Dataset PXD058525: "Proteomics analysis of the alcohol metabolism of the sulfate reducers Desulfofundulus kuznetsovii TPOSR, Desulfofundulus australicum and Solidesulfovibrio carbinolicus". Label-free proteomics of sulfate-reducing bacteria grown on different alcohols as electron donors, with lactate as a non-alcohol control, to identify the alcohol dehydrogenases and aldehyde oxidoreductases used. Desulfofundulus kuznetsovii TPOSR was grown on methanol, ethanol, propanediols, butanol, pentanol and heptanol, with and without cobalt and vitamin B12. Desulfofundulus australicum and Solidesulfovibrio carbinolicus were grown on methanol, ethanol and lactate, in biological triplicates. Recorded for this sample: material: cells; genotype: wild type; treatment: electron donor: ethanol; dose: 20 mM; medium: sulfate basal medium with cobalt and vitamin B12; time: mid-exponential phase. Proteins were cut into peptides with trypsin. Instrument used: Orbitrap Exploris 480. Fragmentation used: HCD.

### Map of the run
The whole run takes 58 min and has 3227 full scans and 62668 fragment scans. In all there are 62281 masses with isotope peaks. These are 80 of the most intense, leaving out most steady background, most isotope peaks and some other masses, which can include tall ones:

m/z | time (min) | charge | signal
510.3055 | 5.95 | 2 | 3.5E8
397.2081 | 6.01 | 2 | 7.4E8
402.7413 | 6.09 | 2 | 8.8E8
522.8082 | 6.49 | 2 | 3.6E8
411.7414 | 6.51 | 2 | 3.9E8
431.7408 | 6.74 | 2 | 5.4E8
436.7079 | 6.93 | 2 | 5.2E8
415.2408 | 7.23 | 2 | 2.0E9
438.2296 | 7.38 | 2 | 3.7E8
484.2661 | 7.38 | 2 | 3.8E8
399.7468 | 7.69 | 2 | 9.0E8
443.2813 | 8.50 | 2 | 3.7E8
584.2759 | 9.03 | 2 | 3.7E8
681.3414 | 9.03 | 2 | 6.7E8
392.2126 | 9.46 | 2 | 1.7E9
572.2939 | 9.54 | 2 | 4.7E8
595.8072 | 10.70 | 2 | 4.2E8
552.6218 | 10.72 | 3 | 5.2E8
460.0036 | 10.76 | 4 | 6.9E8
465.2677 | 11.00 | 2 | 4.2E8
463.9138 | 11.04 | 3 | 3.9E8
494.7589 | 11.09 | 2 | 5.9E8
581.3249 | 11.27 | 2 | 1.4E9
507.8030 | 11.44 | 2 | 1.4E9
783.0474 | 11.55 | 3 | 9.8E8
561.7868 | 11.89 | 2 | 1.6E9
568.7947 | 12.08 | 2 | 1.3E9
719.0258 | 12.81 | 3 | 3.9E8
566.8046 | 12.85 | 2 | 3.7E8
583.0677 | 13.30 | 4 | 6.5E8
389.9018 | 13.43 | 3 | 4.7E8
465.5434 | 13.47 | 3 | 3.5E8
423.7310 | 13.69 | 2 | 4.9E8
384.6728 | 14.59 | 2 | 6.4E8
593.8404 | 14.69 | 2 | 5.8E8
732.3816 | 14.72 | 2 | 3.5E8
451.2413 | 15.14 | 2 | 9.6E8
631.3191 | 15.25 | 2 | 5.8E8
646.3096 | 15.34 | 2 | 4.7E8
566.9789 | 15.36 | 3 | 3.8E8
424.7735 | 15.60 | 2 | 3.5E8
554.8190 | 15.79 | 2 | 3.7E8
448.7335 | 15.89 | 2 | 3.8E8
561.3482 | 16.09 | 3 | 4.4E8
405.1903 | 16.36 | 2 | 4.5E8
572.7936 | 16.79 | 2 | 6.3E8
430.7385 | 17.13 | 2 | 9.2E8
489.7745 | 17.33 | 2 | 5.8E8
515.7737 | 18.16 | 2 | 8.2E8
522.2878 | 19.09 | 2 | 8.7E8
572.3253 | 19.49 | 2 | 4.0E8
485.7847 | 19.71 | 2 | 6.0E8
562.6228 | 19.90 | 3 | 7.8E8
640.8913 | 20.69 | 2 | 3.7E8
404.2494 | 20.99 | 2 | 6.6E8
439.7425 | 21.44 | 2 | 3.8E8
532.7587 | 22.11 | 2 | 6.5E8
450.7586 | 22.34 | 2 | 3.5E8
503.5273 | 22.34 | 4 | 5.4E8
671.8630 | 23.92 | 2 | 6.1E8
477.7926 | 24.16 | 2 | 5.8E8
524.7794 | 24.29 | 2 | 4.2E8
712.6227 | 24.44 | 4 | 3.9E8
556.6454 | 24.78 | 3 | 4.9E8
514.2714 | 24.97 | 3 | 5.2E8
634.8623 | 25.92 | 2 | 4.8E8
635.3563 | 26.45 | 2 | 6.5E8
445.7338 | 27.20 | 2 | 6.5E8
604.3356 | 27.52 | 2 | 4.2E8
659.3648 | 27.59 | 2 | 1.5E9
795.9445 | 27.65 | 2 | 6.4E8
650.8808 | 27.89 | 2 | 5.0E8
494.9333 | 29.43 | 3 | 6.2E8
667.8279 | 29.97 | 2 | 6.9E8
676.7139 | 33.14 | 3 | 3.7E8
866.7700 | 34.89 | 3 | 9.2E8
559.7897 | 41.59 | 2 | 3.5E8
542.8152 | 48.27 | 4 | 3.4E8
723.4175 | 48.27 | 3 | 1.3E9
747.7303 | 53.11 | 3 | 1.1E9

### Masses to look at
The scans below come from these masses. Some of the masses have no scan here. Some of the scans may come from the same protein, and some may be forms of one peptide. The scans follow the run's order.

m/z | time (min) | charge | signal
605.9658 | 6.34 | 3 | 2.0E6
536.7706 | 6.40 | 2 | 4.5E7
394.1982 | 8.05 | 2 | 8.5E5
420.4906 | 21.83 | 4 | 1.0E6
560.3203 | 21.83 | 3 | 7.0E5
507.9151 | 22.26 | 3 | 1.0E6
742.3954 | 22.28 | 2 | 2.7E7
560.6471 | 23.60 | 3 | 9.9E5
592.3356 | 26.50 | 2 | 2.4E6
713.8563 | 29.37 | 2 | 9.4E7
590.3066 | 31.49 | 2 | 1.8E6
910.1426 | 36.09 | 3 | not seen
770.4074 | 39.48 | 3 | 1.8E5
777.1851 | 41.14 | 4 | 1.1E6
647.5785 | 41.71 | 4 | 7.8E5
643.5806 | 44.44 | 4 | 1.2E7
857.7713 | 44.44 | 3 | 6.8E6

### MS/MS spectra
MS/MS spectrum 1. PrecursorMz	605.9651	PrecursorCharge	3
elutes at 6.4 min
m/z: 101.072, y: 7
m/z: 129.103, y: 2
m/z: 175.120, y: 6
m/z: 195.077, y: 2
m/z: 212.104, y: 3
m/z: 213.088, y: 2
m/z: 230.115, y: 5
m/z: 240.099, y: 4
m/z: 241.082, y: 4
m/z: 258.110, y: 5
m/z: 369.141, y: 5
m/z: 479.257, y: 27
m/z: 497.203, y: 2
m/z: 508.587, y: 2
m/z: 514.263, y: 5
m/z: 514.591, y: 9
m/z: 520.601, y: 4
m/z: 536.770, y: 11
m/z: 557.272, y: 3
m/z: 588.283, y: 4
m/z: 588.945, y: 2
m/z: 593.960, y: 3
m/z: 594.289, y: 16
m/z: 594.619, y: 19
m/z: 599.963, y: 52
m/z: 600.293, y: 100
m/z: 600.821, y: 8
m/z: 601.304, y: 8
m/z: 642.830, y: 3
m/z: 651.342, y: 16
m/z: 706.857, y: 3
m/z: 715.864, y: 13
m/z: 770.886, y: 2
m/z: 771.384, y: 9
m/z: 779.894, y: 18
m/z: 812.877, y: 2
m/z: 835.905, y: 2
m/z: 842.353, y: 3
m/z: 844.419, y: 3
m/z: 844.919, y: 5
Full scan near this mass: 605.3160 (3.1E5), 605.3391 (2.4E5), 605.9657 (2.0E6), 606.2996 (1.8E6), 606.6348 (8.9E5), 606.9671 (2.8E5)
Fragment ions: a1 at 101.072, y1 at 175.120, a2 at 230.115, b2-H2O at 240.099, b2-NH3 at 241.082, b2 at 258.110, b3-NH3 at 369.141, y8^2+ at 479.257, b4-H2O at 497.203, y9^2+ at 536.770, p-H2O^3+ at 599.963, p-NH3^3+ at 600.293, y10^2+ at 600.821, y11-NH3^2+ at 642.830, y11^2+ at 651.342, y12-H2O^2+ at 706.857, y12^2+ at 715.864, y13-H2O^2+ at 770.886, y13-NH3^2+ at 771.384, y13^2+ at 779.894, b14-NH3^2+ at 812.877, y14-NH3^2+ at 835.905, b7-NH3 at 842.353, y14^2+ at 844.419, y14^2+ M+1 at 844.919
Best candidate: QEQETKDGGFHRVER 99%

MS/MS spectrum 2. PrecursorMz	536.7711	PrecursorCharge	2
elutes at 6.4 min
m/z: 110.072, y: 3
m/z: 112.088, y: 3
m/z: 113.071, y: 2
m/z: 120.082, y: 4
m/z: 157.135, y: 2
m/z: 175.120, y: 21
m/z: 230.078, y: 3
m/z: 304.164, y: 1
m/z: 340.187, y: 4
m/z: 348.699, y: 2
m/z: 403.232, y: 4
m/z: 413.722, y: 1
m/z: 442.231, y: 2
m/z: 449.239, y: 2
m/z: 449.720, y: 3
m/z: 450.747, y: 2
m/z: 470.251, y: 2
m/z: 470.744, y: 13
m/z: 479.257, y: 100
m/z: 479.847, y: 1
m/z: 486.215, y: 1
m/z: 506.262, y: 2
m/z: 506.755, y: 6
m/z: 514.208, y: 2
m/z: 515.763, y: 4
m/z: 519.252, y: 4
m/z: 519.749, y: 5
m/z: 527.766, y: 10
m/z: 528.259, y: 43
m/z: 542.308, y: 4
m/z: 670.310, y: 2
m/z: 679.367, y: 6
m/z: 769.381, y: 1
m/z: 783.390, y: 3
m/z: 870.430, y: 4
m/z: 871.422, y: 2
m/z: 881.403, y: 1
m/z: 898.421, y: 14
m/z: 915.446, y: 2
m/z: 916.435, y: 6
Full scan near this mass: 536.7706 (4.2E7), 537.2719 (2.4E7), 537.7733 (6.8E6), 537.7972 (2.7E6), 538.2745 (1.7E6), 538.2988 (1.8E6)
Fragment ions: immonium H at 110.072, immonium R-NH3 at 112.088, immonium F at 120.082, y1 at 175.120, b3 at 230.078, y2 at 304.164, y5-NH3^2+ at 340.187, y5^2+ at 348.699, y3 at 403.232, y6-NH3^2+ at 413.722, y7-NH3^2+ at 442.231, y7^2+ at 450.747, y8-H2O^2+ at 470.251, y8-NH3^2+ at 470.744, y8^2+ at 479.257, a5 at 486.215, b5 at 514.208, p-H2O^2+ at 527.766, p-NH3^2+ at 528.259, y4-NH3 at 542.308, b6 at 670.310, y5-NH3 at 679.367, b7 at 769.381, a8 at 870.430, b8-NH3 at 881.403, b8 at 898.421
Best candidate: DGGFHRVER 99%

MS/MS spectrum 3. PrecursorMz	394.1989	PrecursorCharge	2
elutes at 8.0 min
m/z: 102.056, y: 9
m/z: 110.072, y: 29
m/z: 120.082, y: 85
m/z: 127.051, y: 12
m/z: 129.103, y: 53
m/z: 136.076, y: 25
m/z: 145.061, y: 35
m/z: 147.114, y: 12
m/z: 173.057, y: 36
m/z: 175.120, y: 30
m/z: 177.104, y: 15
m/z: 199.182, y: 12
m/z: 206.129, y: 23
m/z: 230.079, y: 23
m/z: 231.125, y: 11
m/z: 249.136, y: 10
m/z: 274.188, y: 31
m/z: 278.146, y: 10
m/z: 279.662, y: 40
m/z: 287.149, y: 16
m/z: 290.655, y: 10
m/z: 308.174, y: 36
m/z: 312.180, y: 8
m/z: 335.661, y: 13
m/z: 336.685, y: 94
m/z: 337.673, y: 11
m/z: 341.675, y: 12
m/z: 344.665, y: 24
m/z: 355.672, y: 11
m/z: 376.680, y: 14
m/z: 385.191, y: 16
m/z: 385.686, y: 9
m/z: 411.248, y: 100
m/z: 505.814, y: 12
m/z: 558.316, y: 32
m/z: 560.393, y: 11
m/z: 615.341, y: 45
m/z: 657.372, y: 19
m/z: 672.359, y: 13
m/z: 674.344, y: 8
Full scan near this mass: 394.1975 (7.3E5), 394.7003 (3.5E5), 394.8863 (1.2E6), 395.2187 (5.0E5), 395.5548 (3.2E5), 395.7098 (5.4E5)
Against scan 2, this peptide measures about 285.14 Da lighter. Recurring here: scan 2's b3. Moved by the same mass, divided by the ion's charge: that scan's y7^2+ to 308.174 (y5^2+ here), y8^2+ to 336.685 (y6^2+ here).
Fragment ions: immonium H at 110.072, immonium F at 120.082, a2 at 145.061, b2 at 173.057, b3 at 230.079, y2 at 274.188, y4^2+ at 279.662, y5^2+ at 308.174, b6^2+ at 335.661, y6^2+ at 336.685, p-H2O^2+ at 385.191, p-NH3^2+ at 385.686, y3 at 411.248, y4 at 558.316, y5 at 615.341, y6 at 672.359
Best candidate: DGGFHRV 99%

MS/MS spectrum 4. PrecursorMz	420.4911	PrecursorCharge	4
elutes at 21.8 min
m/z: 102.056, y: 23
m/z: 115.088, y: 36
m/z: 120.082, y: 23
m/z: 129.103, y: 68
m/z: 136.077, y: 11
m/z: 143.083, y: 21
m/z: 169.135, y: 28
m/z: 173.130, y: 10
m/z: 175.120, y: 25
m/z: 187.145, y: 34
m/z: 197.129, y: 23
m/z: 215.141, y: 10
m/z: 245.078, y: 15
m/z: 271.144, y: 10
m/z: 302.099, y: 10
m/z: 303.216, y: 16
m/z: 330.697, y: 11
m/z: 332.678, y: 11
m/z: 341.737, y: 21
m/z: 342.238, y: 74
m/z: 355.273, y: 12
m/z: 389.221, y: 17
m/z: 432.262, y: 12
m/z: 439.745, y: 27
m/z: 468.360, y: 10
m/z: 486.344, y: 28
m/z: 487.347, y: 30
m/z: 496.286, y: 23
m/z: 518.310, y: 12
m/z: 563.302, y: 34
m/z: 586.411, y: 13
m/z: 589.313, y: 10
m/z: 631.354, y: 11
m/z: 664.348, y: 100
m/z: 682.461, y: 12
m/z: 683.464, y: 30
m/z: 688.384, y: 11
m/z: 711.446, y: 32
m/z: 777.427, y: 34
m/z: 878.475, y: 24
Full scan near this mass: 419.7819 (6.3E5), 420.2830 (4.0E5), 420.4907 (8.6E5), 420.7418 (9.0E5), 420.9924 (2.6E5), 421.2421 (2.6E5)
Fragment ions: immonium E at 102.056, a2 at 115.088, immonium F at 120.082, b2 at 143.083, y1 at 175.120, int LT-CO at 187.145, int LT-H2O at 197.129, int LT at 215.141, int NGV at 271.144, y2 at 303.216, y5^2+ at 332.678, y6^2+ at 389.221, y3 at 432.262, y7^2+ at 439.745, y8^2+ at 496.286, y4 at 563.302, b6 at 589.313, y11^2+ at 631.354, y5 at 664.348, b7 at 688.384, y6 at 777.427, y7 at 878.475
Best candidate: AAFKNGVLTITMEKR 99%

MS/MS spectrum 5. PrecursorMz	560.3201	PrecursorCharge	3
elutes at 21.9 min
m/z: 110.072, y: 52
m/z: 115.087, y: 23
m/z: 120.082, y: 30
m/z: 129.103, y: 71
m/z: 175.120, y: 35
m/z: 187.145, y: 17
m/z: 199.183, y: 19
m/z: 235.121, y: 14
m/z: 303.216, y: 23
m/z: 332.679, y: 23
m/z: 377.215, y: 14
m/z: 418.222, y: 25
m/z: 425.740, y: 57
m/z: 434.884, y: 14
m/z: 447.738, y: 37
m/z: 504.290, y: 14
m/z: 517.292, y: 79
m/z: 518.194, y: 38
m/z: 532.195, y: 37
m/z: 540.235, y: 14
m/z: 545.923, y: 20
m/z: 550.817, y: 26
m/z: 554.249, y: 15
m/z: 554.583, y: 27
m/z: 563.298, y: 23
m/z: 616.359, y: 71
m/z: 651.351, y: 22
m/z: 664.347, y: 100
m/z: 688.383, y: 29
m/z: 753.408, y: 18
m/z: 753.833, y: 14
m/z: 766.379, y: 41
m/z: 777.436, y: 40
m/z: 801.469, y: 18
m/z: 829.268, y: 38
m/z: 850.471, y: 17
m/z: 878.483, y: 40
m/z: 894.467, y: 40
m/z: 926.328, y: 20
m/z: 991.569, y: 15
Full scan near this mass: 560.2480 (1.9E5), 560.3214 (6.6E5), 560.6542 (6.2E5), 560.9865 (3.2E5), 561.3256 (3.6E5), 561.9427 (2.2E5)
The same neutral mass as scan 4, in a different charge state and at about the same time. The peaks in common include that scan's b7, y1, y2, y4, y5, y5^2+, y6 and y7.
Fragment ions: a2 at 115.087, immonium F at 120.082, y1 at 175.120, y2 at 303.216, y5^2+ at 332.679, y4 at 563.298, y5 at 664.347, b7 at 688.383, y6 at 777.436, b8 at 801.469, y7 at 878.483, y8 at 991.569
Best candidate: AAFKNGVLTITMEKR 99%

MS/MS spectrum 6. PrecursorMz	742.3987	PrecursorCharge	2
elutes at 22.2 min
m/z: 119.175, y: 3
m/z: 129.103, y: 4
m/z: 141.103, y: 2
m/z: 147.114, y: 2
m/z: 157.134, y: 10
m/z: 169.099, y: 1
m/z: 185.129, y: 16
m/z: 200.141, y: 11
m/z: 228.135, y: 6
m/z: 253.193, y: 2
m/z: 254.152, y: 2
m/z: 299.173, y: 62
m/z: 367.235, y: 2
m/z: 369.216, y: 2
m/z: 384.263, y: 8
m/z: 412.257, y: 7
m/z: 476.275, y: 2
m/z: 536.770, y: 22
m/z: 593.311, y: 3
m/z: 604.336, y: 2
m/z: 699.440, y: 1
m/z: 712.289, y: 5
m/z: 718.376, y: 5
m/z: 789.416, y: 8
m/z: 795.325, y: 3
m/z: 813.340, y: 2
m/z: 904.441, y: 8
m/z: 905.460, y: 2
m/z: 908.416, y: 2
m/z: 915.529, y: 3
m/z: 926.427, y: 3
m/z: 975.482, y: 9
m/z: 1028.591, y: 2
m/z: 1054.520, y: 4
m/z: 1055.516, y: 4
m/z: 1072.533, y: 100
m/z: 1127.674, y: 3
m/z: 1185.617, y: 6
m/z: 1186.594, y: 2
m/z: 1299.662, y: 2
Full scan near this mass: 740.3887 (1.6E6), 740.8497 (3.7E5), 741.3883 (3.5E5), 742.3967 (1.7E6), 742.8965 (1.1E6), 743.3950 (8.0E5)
Fragment ions: y1-H2O at 129.103, int PA-CO at 141.103, y1 at 147.114, a2 at 157.134, int PA at 169.099, b2 at 185.129, int LN-CO at 200.141, int LN at 228.135, b3 at 299.173, a4 at 384.263, b4 at 412.257, y4 at 476.275, y10^2+ at 536.770, y11^2+ at 593.311, y5 at 604.336, y6 at 718.376, y7 at 789.416, y8 at 904.441, y9 at 975.482, y10-H2O at 1054.520, y10-NH3 at 1055.516, y10 at 1072.533, y11 at 1185.617, y12 at 1299.662
Best candidate: ALNLPADANQDTIK 99%

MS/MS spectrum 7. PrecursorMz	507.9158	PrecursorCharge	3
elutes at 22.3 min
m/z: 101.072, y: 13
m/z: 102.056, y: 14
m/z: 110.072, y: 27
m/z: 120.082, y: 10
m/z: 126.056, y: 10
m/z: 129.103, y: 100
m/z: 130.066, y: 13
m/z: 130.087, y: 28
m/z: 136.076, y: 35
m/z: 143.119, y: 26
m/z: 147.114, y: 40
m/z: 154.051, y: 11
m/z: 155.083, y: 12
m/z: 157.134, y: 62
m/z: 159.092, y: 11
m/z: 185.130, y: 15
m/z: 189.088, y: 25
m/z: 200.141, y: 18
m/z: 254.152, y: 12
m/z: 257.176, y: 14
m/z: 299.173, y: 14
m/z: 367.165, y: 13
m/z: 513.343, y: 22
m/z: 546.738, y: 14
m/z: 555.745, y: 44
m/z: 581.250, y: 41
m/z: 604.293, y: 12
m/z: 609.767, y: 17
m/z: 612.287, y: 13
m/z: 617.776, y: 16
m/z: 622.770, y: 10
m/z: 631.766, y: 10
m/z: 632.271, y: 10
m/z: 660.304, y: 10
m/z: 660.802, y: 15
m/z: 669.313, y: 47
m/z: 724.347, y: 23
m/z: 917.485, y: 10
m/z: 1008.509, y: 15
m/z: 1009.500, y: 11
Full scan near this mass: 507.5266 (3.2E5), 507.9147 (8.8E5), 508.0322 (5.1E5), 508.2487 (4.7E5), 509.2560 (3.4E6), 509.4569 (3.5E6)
Fragment ions: immonium Q at 101.072, y1-H2O at 129.103, y1-NH3 at 130.087, y1 at 147.114, a2 at 157.134, b2 at 185.130, b3 at 299.173, y10-H2O^2+ at 546.738, y10^2+ at 555.745, y11^2+ at 612.287, y12-H2O^2+ at 660.304, y12-NH3^2+ at 660.802, y12^2+ at 669.313, b10 at 1008.509
Best candidate: ALNLPADANQDTIK with a calcium ion in place of two protons (+37.947 Da); the site is not settled 40%

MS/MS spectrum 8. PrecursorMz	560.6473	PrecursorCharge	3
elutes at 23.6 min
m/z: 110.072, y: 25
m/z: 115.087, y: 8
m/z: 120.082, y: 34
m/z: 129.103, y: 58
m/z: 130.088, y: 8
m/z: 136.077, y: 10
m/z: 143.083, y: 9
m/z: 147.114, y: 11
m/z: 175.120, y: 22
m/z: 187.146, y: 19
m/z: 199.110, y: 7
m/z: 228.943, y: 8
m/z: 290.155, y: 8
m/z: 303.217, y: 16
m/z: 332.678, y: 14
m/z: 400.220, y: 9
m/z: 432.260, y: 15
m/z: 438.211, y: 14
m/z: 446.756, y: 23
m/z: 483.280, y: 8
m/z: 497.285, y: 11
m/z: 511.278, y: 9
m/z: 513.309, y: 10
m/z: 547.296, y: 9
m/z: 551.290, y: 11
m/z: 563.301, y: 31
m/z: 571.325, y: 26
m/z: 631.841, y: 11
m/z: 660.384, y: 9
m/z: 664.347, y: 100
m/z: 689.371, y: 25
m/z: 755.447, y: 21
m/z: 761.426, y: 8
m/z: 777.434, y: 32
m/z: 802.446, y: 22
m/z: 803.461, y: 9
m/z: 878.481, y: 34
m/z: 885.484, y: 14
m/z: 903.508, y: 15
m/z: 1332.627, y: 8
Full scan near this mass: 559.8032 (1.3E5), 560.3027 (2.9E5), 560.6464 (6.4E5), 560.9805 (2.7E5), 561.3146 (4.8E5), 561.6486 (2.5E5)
Relative to scan 5, the neutral mass is about 0.98 Da heavier. Recurring here: scan 5's y1, y2, y4, y5, y5^2+, y6 and y7. Shifted by that mass: scan 5's b7 to 689.371, b8 to 802.446.
Fragment ions: a2 at 115.087, immonium F at 120.082, b2 at 143.083, y1 at 175.120, b3 at 290.155, y2 at 303.217, y5^2+ at 332.678, int KN(deam)GV at 400.220, y3 at 432.260, y4 at 563.301, y11^2+ at 631.841, y5 at 664.347, b7 at 689.371, y6 at 777.434, b8 at 802.446, y7 at 878.481, b9-H2O at 885.484, b9 at 903.508
Best candidate: AAFKN(deam)GVLTITMEKR 95%

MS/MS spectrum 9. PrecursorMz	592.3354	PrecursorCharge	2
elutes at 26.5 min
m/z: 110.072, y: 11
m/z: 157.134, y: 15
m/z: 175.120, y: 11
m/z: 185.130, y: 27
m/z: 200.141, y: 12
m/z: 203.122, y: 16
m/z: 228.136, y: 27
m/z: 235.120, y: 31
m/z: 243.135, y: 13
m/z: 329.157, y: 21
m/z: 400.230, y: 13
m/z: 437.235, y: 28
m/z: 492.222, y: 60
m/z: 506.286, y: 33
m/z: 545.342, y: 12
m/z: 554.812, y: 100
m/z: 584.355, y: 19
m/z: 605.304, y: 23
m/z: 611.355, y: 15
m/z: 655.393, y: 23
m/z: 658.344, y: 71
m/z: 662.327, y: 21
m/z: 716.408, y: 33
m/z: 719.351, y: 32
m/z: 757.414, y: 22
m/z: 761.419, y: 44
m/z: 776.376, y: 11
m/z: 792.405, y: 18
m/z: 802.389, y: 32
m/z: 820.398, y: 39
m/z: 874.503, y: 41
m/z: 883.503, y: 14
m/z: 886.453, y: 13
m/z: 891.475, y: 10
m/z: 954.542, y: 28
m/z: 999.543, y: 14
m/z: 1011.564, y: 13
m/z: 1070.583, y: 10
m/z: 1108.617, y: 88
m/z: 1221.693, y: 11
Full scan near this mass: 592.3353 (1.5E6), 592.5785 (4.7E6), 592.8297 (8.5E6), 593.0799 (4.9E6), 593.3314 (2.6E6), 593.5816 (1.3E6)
Fragment ions: a2 at 157.134, b2 at 185.130, y6 at 658.344, y7 at 757.414, y8 at 886.453, y9 at 999.543, y10 at 1070.583
Best candidate: IALEVPGVEEK 99%
Likely co-fragmented peptide: RGDYLGGTVQVIPHITDEIKR, charge 4, m/z 592.58; its peaks: y1 at 175.120, b3 at 329.157, b4 at 492.222, y4 at 545.342, b5 at 605.304, b6 at 662.327, b7 at 719.351, y6 at 761.419, b8 at 820.398, y7 at 874.503, y8 at 1011.564, y9 at 1108.617

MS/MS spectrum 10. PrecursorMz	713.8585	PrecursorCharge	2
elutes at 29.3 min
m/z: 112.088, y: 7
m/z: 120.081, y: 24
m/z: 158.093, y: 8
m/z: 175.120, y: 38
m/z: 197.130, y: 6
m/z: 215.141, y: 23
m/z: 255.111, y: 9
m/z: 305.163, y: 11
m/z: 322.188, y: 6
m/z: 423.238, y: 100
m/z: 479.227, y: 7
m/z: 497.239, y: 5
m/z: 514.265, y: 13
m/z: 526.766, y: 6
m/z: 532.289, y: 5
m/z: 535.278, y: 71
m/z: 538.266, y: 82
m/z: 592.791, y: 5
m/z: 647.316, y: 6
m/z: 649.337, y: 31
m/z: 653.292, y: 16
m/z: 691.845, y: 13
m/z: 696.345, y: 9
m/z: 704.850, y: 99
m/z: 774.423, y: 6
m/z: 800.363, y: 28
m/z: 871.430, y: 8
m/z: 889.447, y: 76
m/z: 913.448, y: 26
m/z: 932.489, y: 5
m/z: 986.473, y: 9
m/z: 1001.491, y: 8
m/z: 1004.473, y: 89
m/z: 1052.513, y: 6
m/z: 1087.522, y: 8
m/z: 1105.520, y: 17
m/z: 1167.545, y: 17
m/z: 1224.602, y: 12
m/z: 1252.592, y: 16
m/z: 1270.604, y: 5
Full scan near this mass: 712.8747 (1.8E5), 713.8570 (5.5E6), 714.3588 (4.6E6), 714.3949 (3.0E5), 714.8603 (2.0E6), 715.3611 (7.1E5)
Fragment ions: immonium R-NH3 at 112.088, immonium F at 120.081, y1-NH3 at 158.093, y1 at 175.120, a2 at 215.141, y2-NH3 at 305.163, y2 at 322.188, y3 at 423.238, b4-NH3 at 497.239, b4 at 514.265, y8-NH3^2+ at 526.766, int DRLF at 532.289, y8^2+ at 535.278, y4 at 538.266, y9^2+ at 592.791, y10^2+ at 649.337, y5 at 653.292, p-H2O^2+ at 704.850, b6 at 774.423, y6 at 800.363, b7-H2O at 871.430, b7 at 889.447, y7 at 913.448, b8 at 1004.473, y8-NH3 at 1052.513, b9 at 1105.520, y9-NH3 at 1167.545, a10 at 1224.602, b10 at 1252.592
Best candidate: EIDRLFDDTFR 99%

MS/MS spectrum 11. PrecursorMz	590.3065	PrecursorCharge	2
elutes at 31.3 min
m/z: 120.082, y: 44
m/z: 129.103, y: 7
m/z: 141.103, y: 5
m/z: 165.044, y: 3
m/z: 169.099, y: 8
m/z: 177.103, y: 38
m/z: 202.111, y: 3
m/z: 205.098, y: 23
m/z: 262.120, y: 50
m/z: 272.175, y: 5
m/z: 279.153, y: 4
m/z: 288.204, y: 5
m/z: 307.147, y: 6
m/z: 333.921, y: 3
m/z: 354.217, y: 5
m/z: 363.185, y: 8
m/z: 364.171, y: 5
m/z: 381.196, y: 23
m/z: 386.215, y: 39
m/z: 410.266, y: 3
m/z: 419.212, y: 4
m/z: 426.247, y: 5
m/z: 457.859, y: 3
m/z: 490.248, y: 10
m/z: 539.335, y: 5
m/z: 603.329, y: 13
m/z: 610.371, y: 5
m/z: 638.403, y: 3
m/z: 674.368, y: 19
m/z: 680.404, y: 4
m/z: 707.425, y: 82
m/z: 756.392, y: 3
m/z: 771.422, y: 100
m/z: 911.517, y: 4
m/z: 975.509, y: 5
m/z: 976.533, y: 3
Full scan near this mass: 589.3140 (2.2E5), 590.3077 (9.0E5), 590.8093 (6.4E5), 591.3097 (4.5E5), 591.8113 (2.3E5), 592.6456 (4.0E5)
Fragment ions: immonium F at 120.082, int PA-CO at 141.103, int PA at 169.099, a2 at 177.103, b2 at 205.098, b3 at 262.120, y2 at 272.175, y7-CH4SO^2+ at 354.217, y7^2+ at 386.215, y3 at 419.212, y4-CH4SO at 426.247, y4 at 490.248, y5-CH4SO at 539.335, y5 at 603.329, y6-CH4SO at 610.371, y6 at 674.368, y7-CH4SO at 707.425, y7 at 771.422, y9-CH4SO at 911.517, y9 at 975.509
Best candidate: GFGFPALAM(ox)PR 99%

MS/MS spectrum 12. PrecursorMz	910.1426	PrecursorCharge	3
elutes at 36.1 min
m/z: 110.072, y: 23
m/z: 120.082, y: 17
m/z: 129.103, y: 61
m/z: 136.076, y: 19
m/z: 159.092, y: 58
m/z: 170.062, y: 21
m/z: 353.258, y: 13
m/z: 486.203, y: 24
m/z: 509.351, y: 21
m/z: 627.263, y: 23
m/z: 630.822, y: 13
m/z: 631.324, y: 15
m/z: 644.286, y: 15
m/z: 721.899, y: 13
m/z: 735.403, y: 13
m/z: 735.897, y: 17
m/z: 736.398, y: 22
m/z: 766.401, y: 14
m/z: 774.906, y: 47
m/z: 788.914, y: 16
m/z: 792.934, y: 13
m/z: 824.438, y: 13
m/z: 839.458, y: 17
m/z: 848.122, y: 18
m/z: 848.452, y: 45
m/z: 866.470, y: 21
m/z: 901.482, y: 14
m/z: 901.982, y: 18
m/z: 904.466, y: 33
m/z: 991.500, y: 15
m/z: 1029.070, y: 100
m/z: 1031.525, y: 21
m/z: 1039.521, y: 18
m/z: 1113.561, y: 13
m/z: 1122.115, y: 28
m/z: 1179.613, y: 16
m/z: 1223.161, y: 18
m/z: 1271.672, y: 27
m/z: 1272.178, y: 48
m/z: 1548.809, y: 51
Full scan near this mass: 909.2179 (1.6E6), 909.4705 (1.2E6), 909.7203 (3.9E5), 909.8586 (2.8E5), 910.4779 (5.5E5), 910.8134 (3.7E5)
Fragment ions: y1-H2O at 129.103, immonium Y at 136.076, immonium W at 159.092, b4 at 486.203, int PGLLK at 509.351, b11-NH3^2+ at 630.822, b11-NH3^2+ M+1 at 631.324, y13-NH3^2+ at 766.401, y13^2+ at 774.906, b14^2+ at 788.914, y22^3+ at 848.122, y22^3+ M+1 at 848.452, p-NH3^3+ at 904.466, y18^2+ at 1029.070, y8 at 1039.521, y19^2+ at 1122.115, y20^2+ at 1179.613, y21^2+ at 1223.161, y22^2+ at 1271.672, y22^2+ M+1 at 1272.178, y13 at 1548.809
Best candidate: WPSDWPGLLKPALDIQETDKQYK 90%

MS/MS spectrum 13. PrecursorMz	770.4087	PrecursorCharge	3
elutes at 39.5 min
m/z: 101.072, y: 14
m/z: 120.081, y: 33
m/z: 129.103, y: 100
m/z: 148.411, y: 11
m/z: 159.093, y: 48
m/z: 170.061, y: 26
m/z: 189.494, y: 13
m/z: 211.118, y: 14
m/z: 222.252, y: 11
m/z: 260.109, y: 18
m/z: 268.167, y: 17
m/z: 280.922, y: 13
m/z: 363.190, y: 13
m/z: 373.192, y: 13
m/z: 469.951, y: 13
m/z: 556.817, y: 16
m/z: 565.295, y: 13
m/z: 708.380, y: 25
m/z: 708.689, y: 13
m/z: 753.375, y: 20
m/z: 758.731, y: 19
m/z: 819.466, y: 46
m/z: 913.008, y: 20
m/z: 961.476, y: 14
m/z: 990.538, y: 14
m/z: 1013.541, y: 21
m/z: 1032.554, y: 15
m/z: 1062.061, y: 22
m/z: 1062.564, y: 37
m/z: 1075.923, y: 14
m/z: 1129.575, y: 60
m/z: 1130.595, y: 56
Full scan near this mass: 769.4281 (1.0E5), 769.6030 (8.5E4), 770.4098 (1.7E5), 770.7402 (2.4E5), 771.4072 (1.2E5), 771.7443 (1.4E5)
Compared with scan 12, this peptide measures about 419.20 Da lighter. Shifted by that mass, divided by the ion's charge: scan 12's y13^2+ to 565.295 (y10^2+ here), y18^2+ to 819.466 (y15^2+ here), y21^2+ to 1013.541 (y18^2+ here), y22^2+ to 1062.061 (y19^2+ here), y22^3+ to 708.380 (y19^3+ here).
Fragment ions: immonium Q at 101.072, y1-H2O at 129.103, immonium W at 159.093, int PGL at 268.167, y3 at 363.190, y10^2+ at 565.295, y19^3+ at 708.380, y15^2+ at 819.466, y18^2+ at 1013.541, y19^2+ at 1062.061, y19^2+ M+1 at 1062.564, y10 at 1129.575
Best candidate: WPSDWPGLLKPALDIQETDK 90%

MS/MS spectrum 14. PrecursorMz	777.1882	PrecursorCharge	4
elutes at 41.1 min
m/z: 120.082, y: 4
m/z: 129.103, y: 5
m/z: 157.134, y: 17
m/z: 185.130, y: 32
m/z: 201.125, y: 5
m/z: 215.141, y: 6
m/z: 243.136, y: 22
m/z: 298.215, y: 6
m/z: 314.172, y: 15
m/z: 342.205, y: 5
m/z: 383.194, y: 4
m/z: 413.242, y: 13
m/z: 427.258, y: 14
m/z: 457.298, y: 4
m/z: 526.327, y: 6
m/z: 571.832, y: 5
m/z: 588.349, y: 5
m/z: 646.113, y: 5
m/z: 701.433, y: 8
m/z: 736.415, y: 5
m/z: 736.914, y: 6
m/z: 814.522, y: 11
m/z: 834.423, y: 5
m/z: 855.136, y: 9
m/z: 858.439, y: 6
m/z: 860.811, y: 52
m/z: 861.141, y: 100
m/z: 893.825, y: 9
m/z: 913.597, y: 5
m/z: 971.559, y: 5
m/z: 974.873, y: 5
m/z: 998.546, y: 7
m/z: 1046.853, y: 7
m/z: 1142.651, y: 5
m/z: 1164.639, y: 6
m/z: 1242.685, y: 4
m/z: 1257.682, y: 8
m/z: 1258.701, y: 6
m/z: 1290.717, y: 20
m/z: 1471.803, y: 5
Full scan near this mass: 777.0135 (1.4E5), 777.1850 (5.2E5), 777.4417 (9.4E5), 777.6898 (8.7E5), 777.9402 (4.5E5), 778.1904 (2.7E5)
Fragment ions: y1-H2O at 129.103, a2 at 157.134, b2 at 185.130, int IT at 215.141, int LE at 243.136, b3 at 298.215, int ALE at 314.172, int LEV at 342.205, int EVPG at 383.194, int ALEV at 413.242, b4 at 427.258, y8^2+ at 457.298, b5 at 526.327, y10^2+ at 571.832, y5 at 588.349, y6 at 701.433, y13^2+ at 736.415, y13^2+ M+1 at 736.914, y7 at 814.522, y23^3+ at 860.811, y23^3+ M+1 at 861.141, y24^3+ at 893.825, y8 at 913.597, y10 at 1142.651, y11 at 1257.682, y23^2+ at 1290.717, y13 at 1471.803
Best candidate: IALEVPGVEEKDIQITLDNDVLLVRGEK 90%

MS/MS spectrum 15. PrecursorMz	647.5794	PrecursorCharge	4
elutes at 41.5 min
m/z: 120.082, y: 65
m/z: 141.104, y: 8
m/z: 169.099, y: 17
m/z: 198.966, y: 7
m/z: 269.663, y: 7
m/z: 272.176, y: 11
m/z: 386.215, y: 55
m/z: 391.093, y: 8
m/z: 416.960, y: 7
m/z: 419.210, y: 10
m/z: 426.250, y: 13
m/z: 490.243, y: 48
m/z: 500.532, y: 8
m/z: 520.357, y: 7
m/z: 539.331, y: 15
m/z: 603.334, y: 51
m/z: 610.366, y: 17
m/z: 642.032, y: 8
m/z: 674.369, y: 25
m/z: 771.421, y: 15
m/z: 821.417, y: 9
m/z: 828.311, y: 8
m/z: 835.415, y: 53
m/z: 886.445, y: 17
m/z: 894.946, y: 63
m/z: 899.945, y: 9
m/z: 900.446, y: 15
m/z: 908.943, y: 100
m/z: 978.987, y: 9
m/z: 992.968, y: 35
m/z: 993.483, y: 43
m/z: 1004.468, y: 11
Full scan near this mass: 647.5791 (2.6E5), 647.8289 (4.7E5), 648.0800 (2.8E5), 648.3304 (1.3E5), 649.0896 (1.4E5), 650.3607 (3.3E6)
Relative to scan 11, this peptide measures about 1407.69 Da heavier. The peaks in common include scan 11's y2, y3, y4, y5, y6, y7 and y7^2+.
Fragment ions: immonium F at 120.082, int PA-CO at 141.104, int PA at 169.099, y2 at 272.176, y7^2+ at 386.215, y3 at 419.210, y4-CH4SO at 426.250, y4 at 490.243, y5-CH4SO at 539.331, y5 at 603.334, y6 at 674.369, y7 at 771.421, b14^2+ at 835.415, b15-H2O^2+ at 899.945, b15-H2O^2+ M+1 at 900.446, b15^2+ at 908.943, b8 at 1004.468
Best candidate: EIDRLFDDTFRGFGFPALAM(ox)PR 90%

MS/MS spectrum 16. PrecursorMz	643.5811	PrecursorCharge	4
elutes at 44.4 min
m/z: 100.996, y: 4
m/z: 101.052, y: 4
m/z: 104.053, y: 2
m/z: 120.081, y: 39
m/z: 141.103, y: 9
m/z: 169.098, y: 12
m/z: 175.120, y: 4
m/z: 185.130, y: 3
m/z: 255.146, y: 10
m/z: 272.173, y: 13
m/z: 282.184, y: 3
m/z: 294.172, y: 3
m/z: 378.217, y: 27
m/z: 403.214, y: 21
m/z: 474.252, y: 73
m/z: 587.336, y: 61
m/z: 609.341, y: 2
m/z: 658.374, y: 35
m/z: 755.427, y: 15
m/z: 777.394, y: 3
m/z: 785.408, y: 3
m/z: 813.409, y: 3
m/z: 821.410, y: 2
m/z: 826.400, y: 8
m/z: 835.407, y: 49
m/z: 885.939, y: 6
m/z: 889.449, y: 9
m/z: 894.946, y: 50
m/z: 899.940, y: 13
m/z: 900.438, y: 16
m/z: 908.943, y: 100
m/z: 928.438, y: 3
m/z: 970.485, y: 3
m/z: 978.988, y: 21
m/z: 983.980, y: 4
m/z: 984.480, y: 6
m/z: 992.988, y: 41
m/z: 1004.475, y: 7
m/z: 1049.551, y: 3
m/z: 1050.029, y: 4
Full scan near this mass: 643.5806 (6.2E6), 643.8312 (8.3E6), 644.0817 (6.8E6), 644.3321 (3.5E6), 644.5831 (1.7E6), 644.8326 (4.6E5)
Compared with scan 15, the neutral mass is about 15.99 Da lighter. The peaks in common include that scan's b8, b14^2+, b15^2+ and y2. Moved by the same mass: scan 15's y3 to 403.214, y4 to 474.252, y5 to 587.336, y6 to 658.374, y7 to 755.427.
Fragment ions: immonium M at 104.053, immonium F at 120.081, int PA-CO at 141.103, int PA at 169.098, y1 at 175.120, int AL at 185.130, y2-NH3 at 255.146, y2 at 272.173, int PAL at 282.184, y5^2+ at 294.172, y7^2+ at 378.217, y3 at 403.214, y4 at 474.252, y5 at 587.336, b5-H2O at 609.341, y6 at 658.374, y7 at 755.427, b14-H2O^2+ at 826.400, b14^2+ at 835.407, b7 at 889.449, b15-H2O^2+ at 899.940, b15-H2O^2+ M+1 at 900.438, b15^2+ at 908.943, b17-H2O^2+ at 983.980, b17-NH3^2+ at 984.480, b17^2+ at 992.988, b8 at 1004.475
Best candidate: EIDRLFDDTFRGFGFPALAMPR 90%

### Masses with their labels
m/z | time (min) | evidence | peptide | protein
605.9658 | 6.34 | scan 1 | QEQETKDGGFHRVER | Hsp20/alpha crystallin family protein (A0A4V0YQM5)
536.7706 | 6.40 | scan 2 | DGGFHRVER | Hsp20/alpha crystallin family protein (A0A4V0YQM5)
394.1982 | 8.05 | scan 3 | DGGFHRV | Hsp20/alpha crystallin family protein (A0A4V0YQM5)
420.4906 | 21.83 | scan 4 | AAFKNGVLTITMEKR | Hsp20/alpha crystallin family protein (A0A4V0YQM5)
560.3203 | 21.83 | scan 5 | AAFKNGVLTITMEKR | Hsp20/alpha crystallin family protein (A0A4V0YQM5)
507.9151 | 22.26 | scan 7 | ALNLPADANQDTIK with a calcium ion in place of two protons (+37.947 Da); the site is not settled (only a guess) | Hsp20/alpha crystallin family protein (A0A4V0YQM5), if the peptide is right
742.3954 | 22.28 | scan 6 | ALNLPADANQDTIK | Hsp20/alpha crystallin family protein (A0A4V0YQM5)
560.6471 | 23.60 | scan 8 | AAFKN(deam)GVLTITMEKR | Hsp20/alpha crystallin family protein (A0A4V0YQM5)
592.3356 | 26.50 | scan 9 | IALEVPGVEEK | Hsp20/alpha crystallin family protein (A0A4V0YQM5)
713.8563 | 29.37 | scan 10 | EIDRLFDDTFR | Hsp20/alpha crystallin family protein (A0A4V0YQM5)
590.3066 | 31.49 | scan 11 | GFGFPALAM(ox)PR | Hsp20/alpha crystallin family protein (A0A4V0YQM5)
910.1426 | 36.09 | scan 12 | WPSDWPGLLKPALDIQETDKQYK | Hsp20/alpha crystallin family protein (A0A4V0YQM5)
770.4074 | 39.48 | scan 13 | WPSDWPGLLKPALDIQETDK | Hsp20/alpha crystallin family protein (A0A4V0YQM5)
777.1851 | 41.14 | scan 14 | IALEVPGVEEKDIQITLDNDVLLVRGEK | Hsp20/alpha crystallin family protein (A0A4V0YQM5)
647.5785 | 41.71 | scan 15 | EIDRLFDDTFRGFGFPALAM(ox)PR | Hsp20/alpha crystallin family protein (A0A4V0YQM5)
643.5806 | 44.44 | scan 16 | EIDRLFDDTFRGFGFPALAMPR | Hsp20/alpha crystallin family protein (A0A4V0YQM5)
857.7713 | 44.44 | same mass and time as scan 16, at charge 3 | EIDRLFDDTFRGFGFPALAMPR | Hsp20/alpha crystallin family protein (A0A4V0YQM5)

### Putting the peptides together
- Scans 1, 2, 3, 4, 5, 6, 8, 9, 10, 11, 12, 13, 14, 15 and 16: 12 peptides of Hsp20/alpha crystallin family protein (C3Y92_06030, A0A4V0YQM5, Solidesulfovibrio carbinolicus). These scans cover residues 50-122, 124-138 and 146-174 of its 189 residues. Scan 7 may belong here too.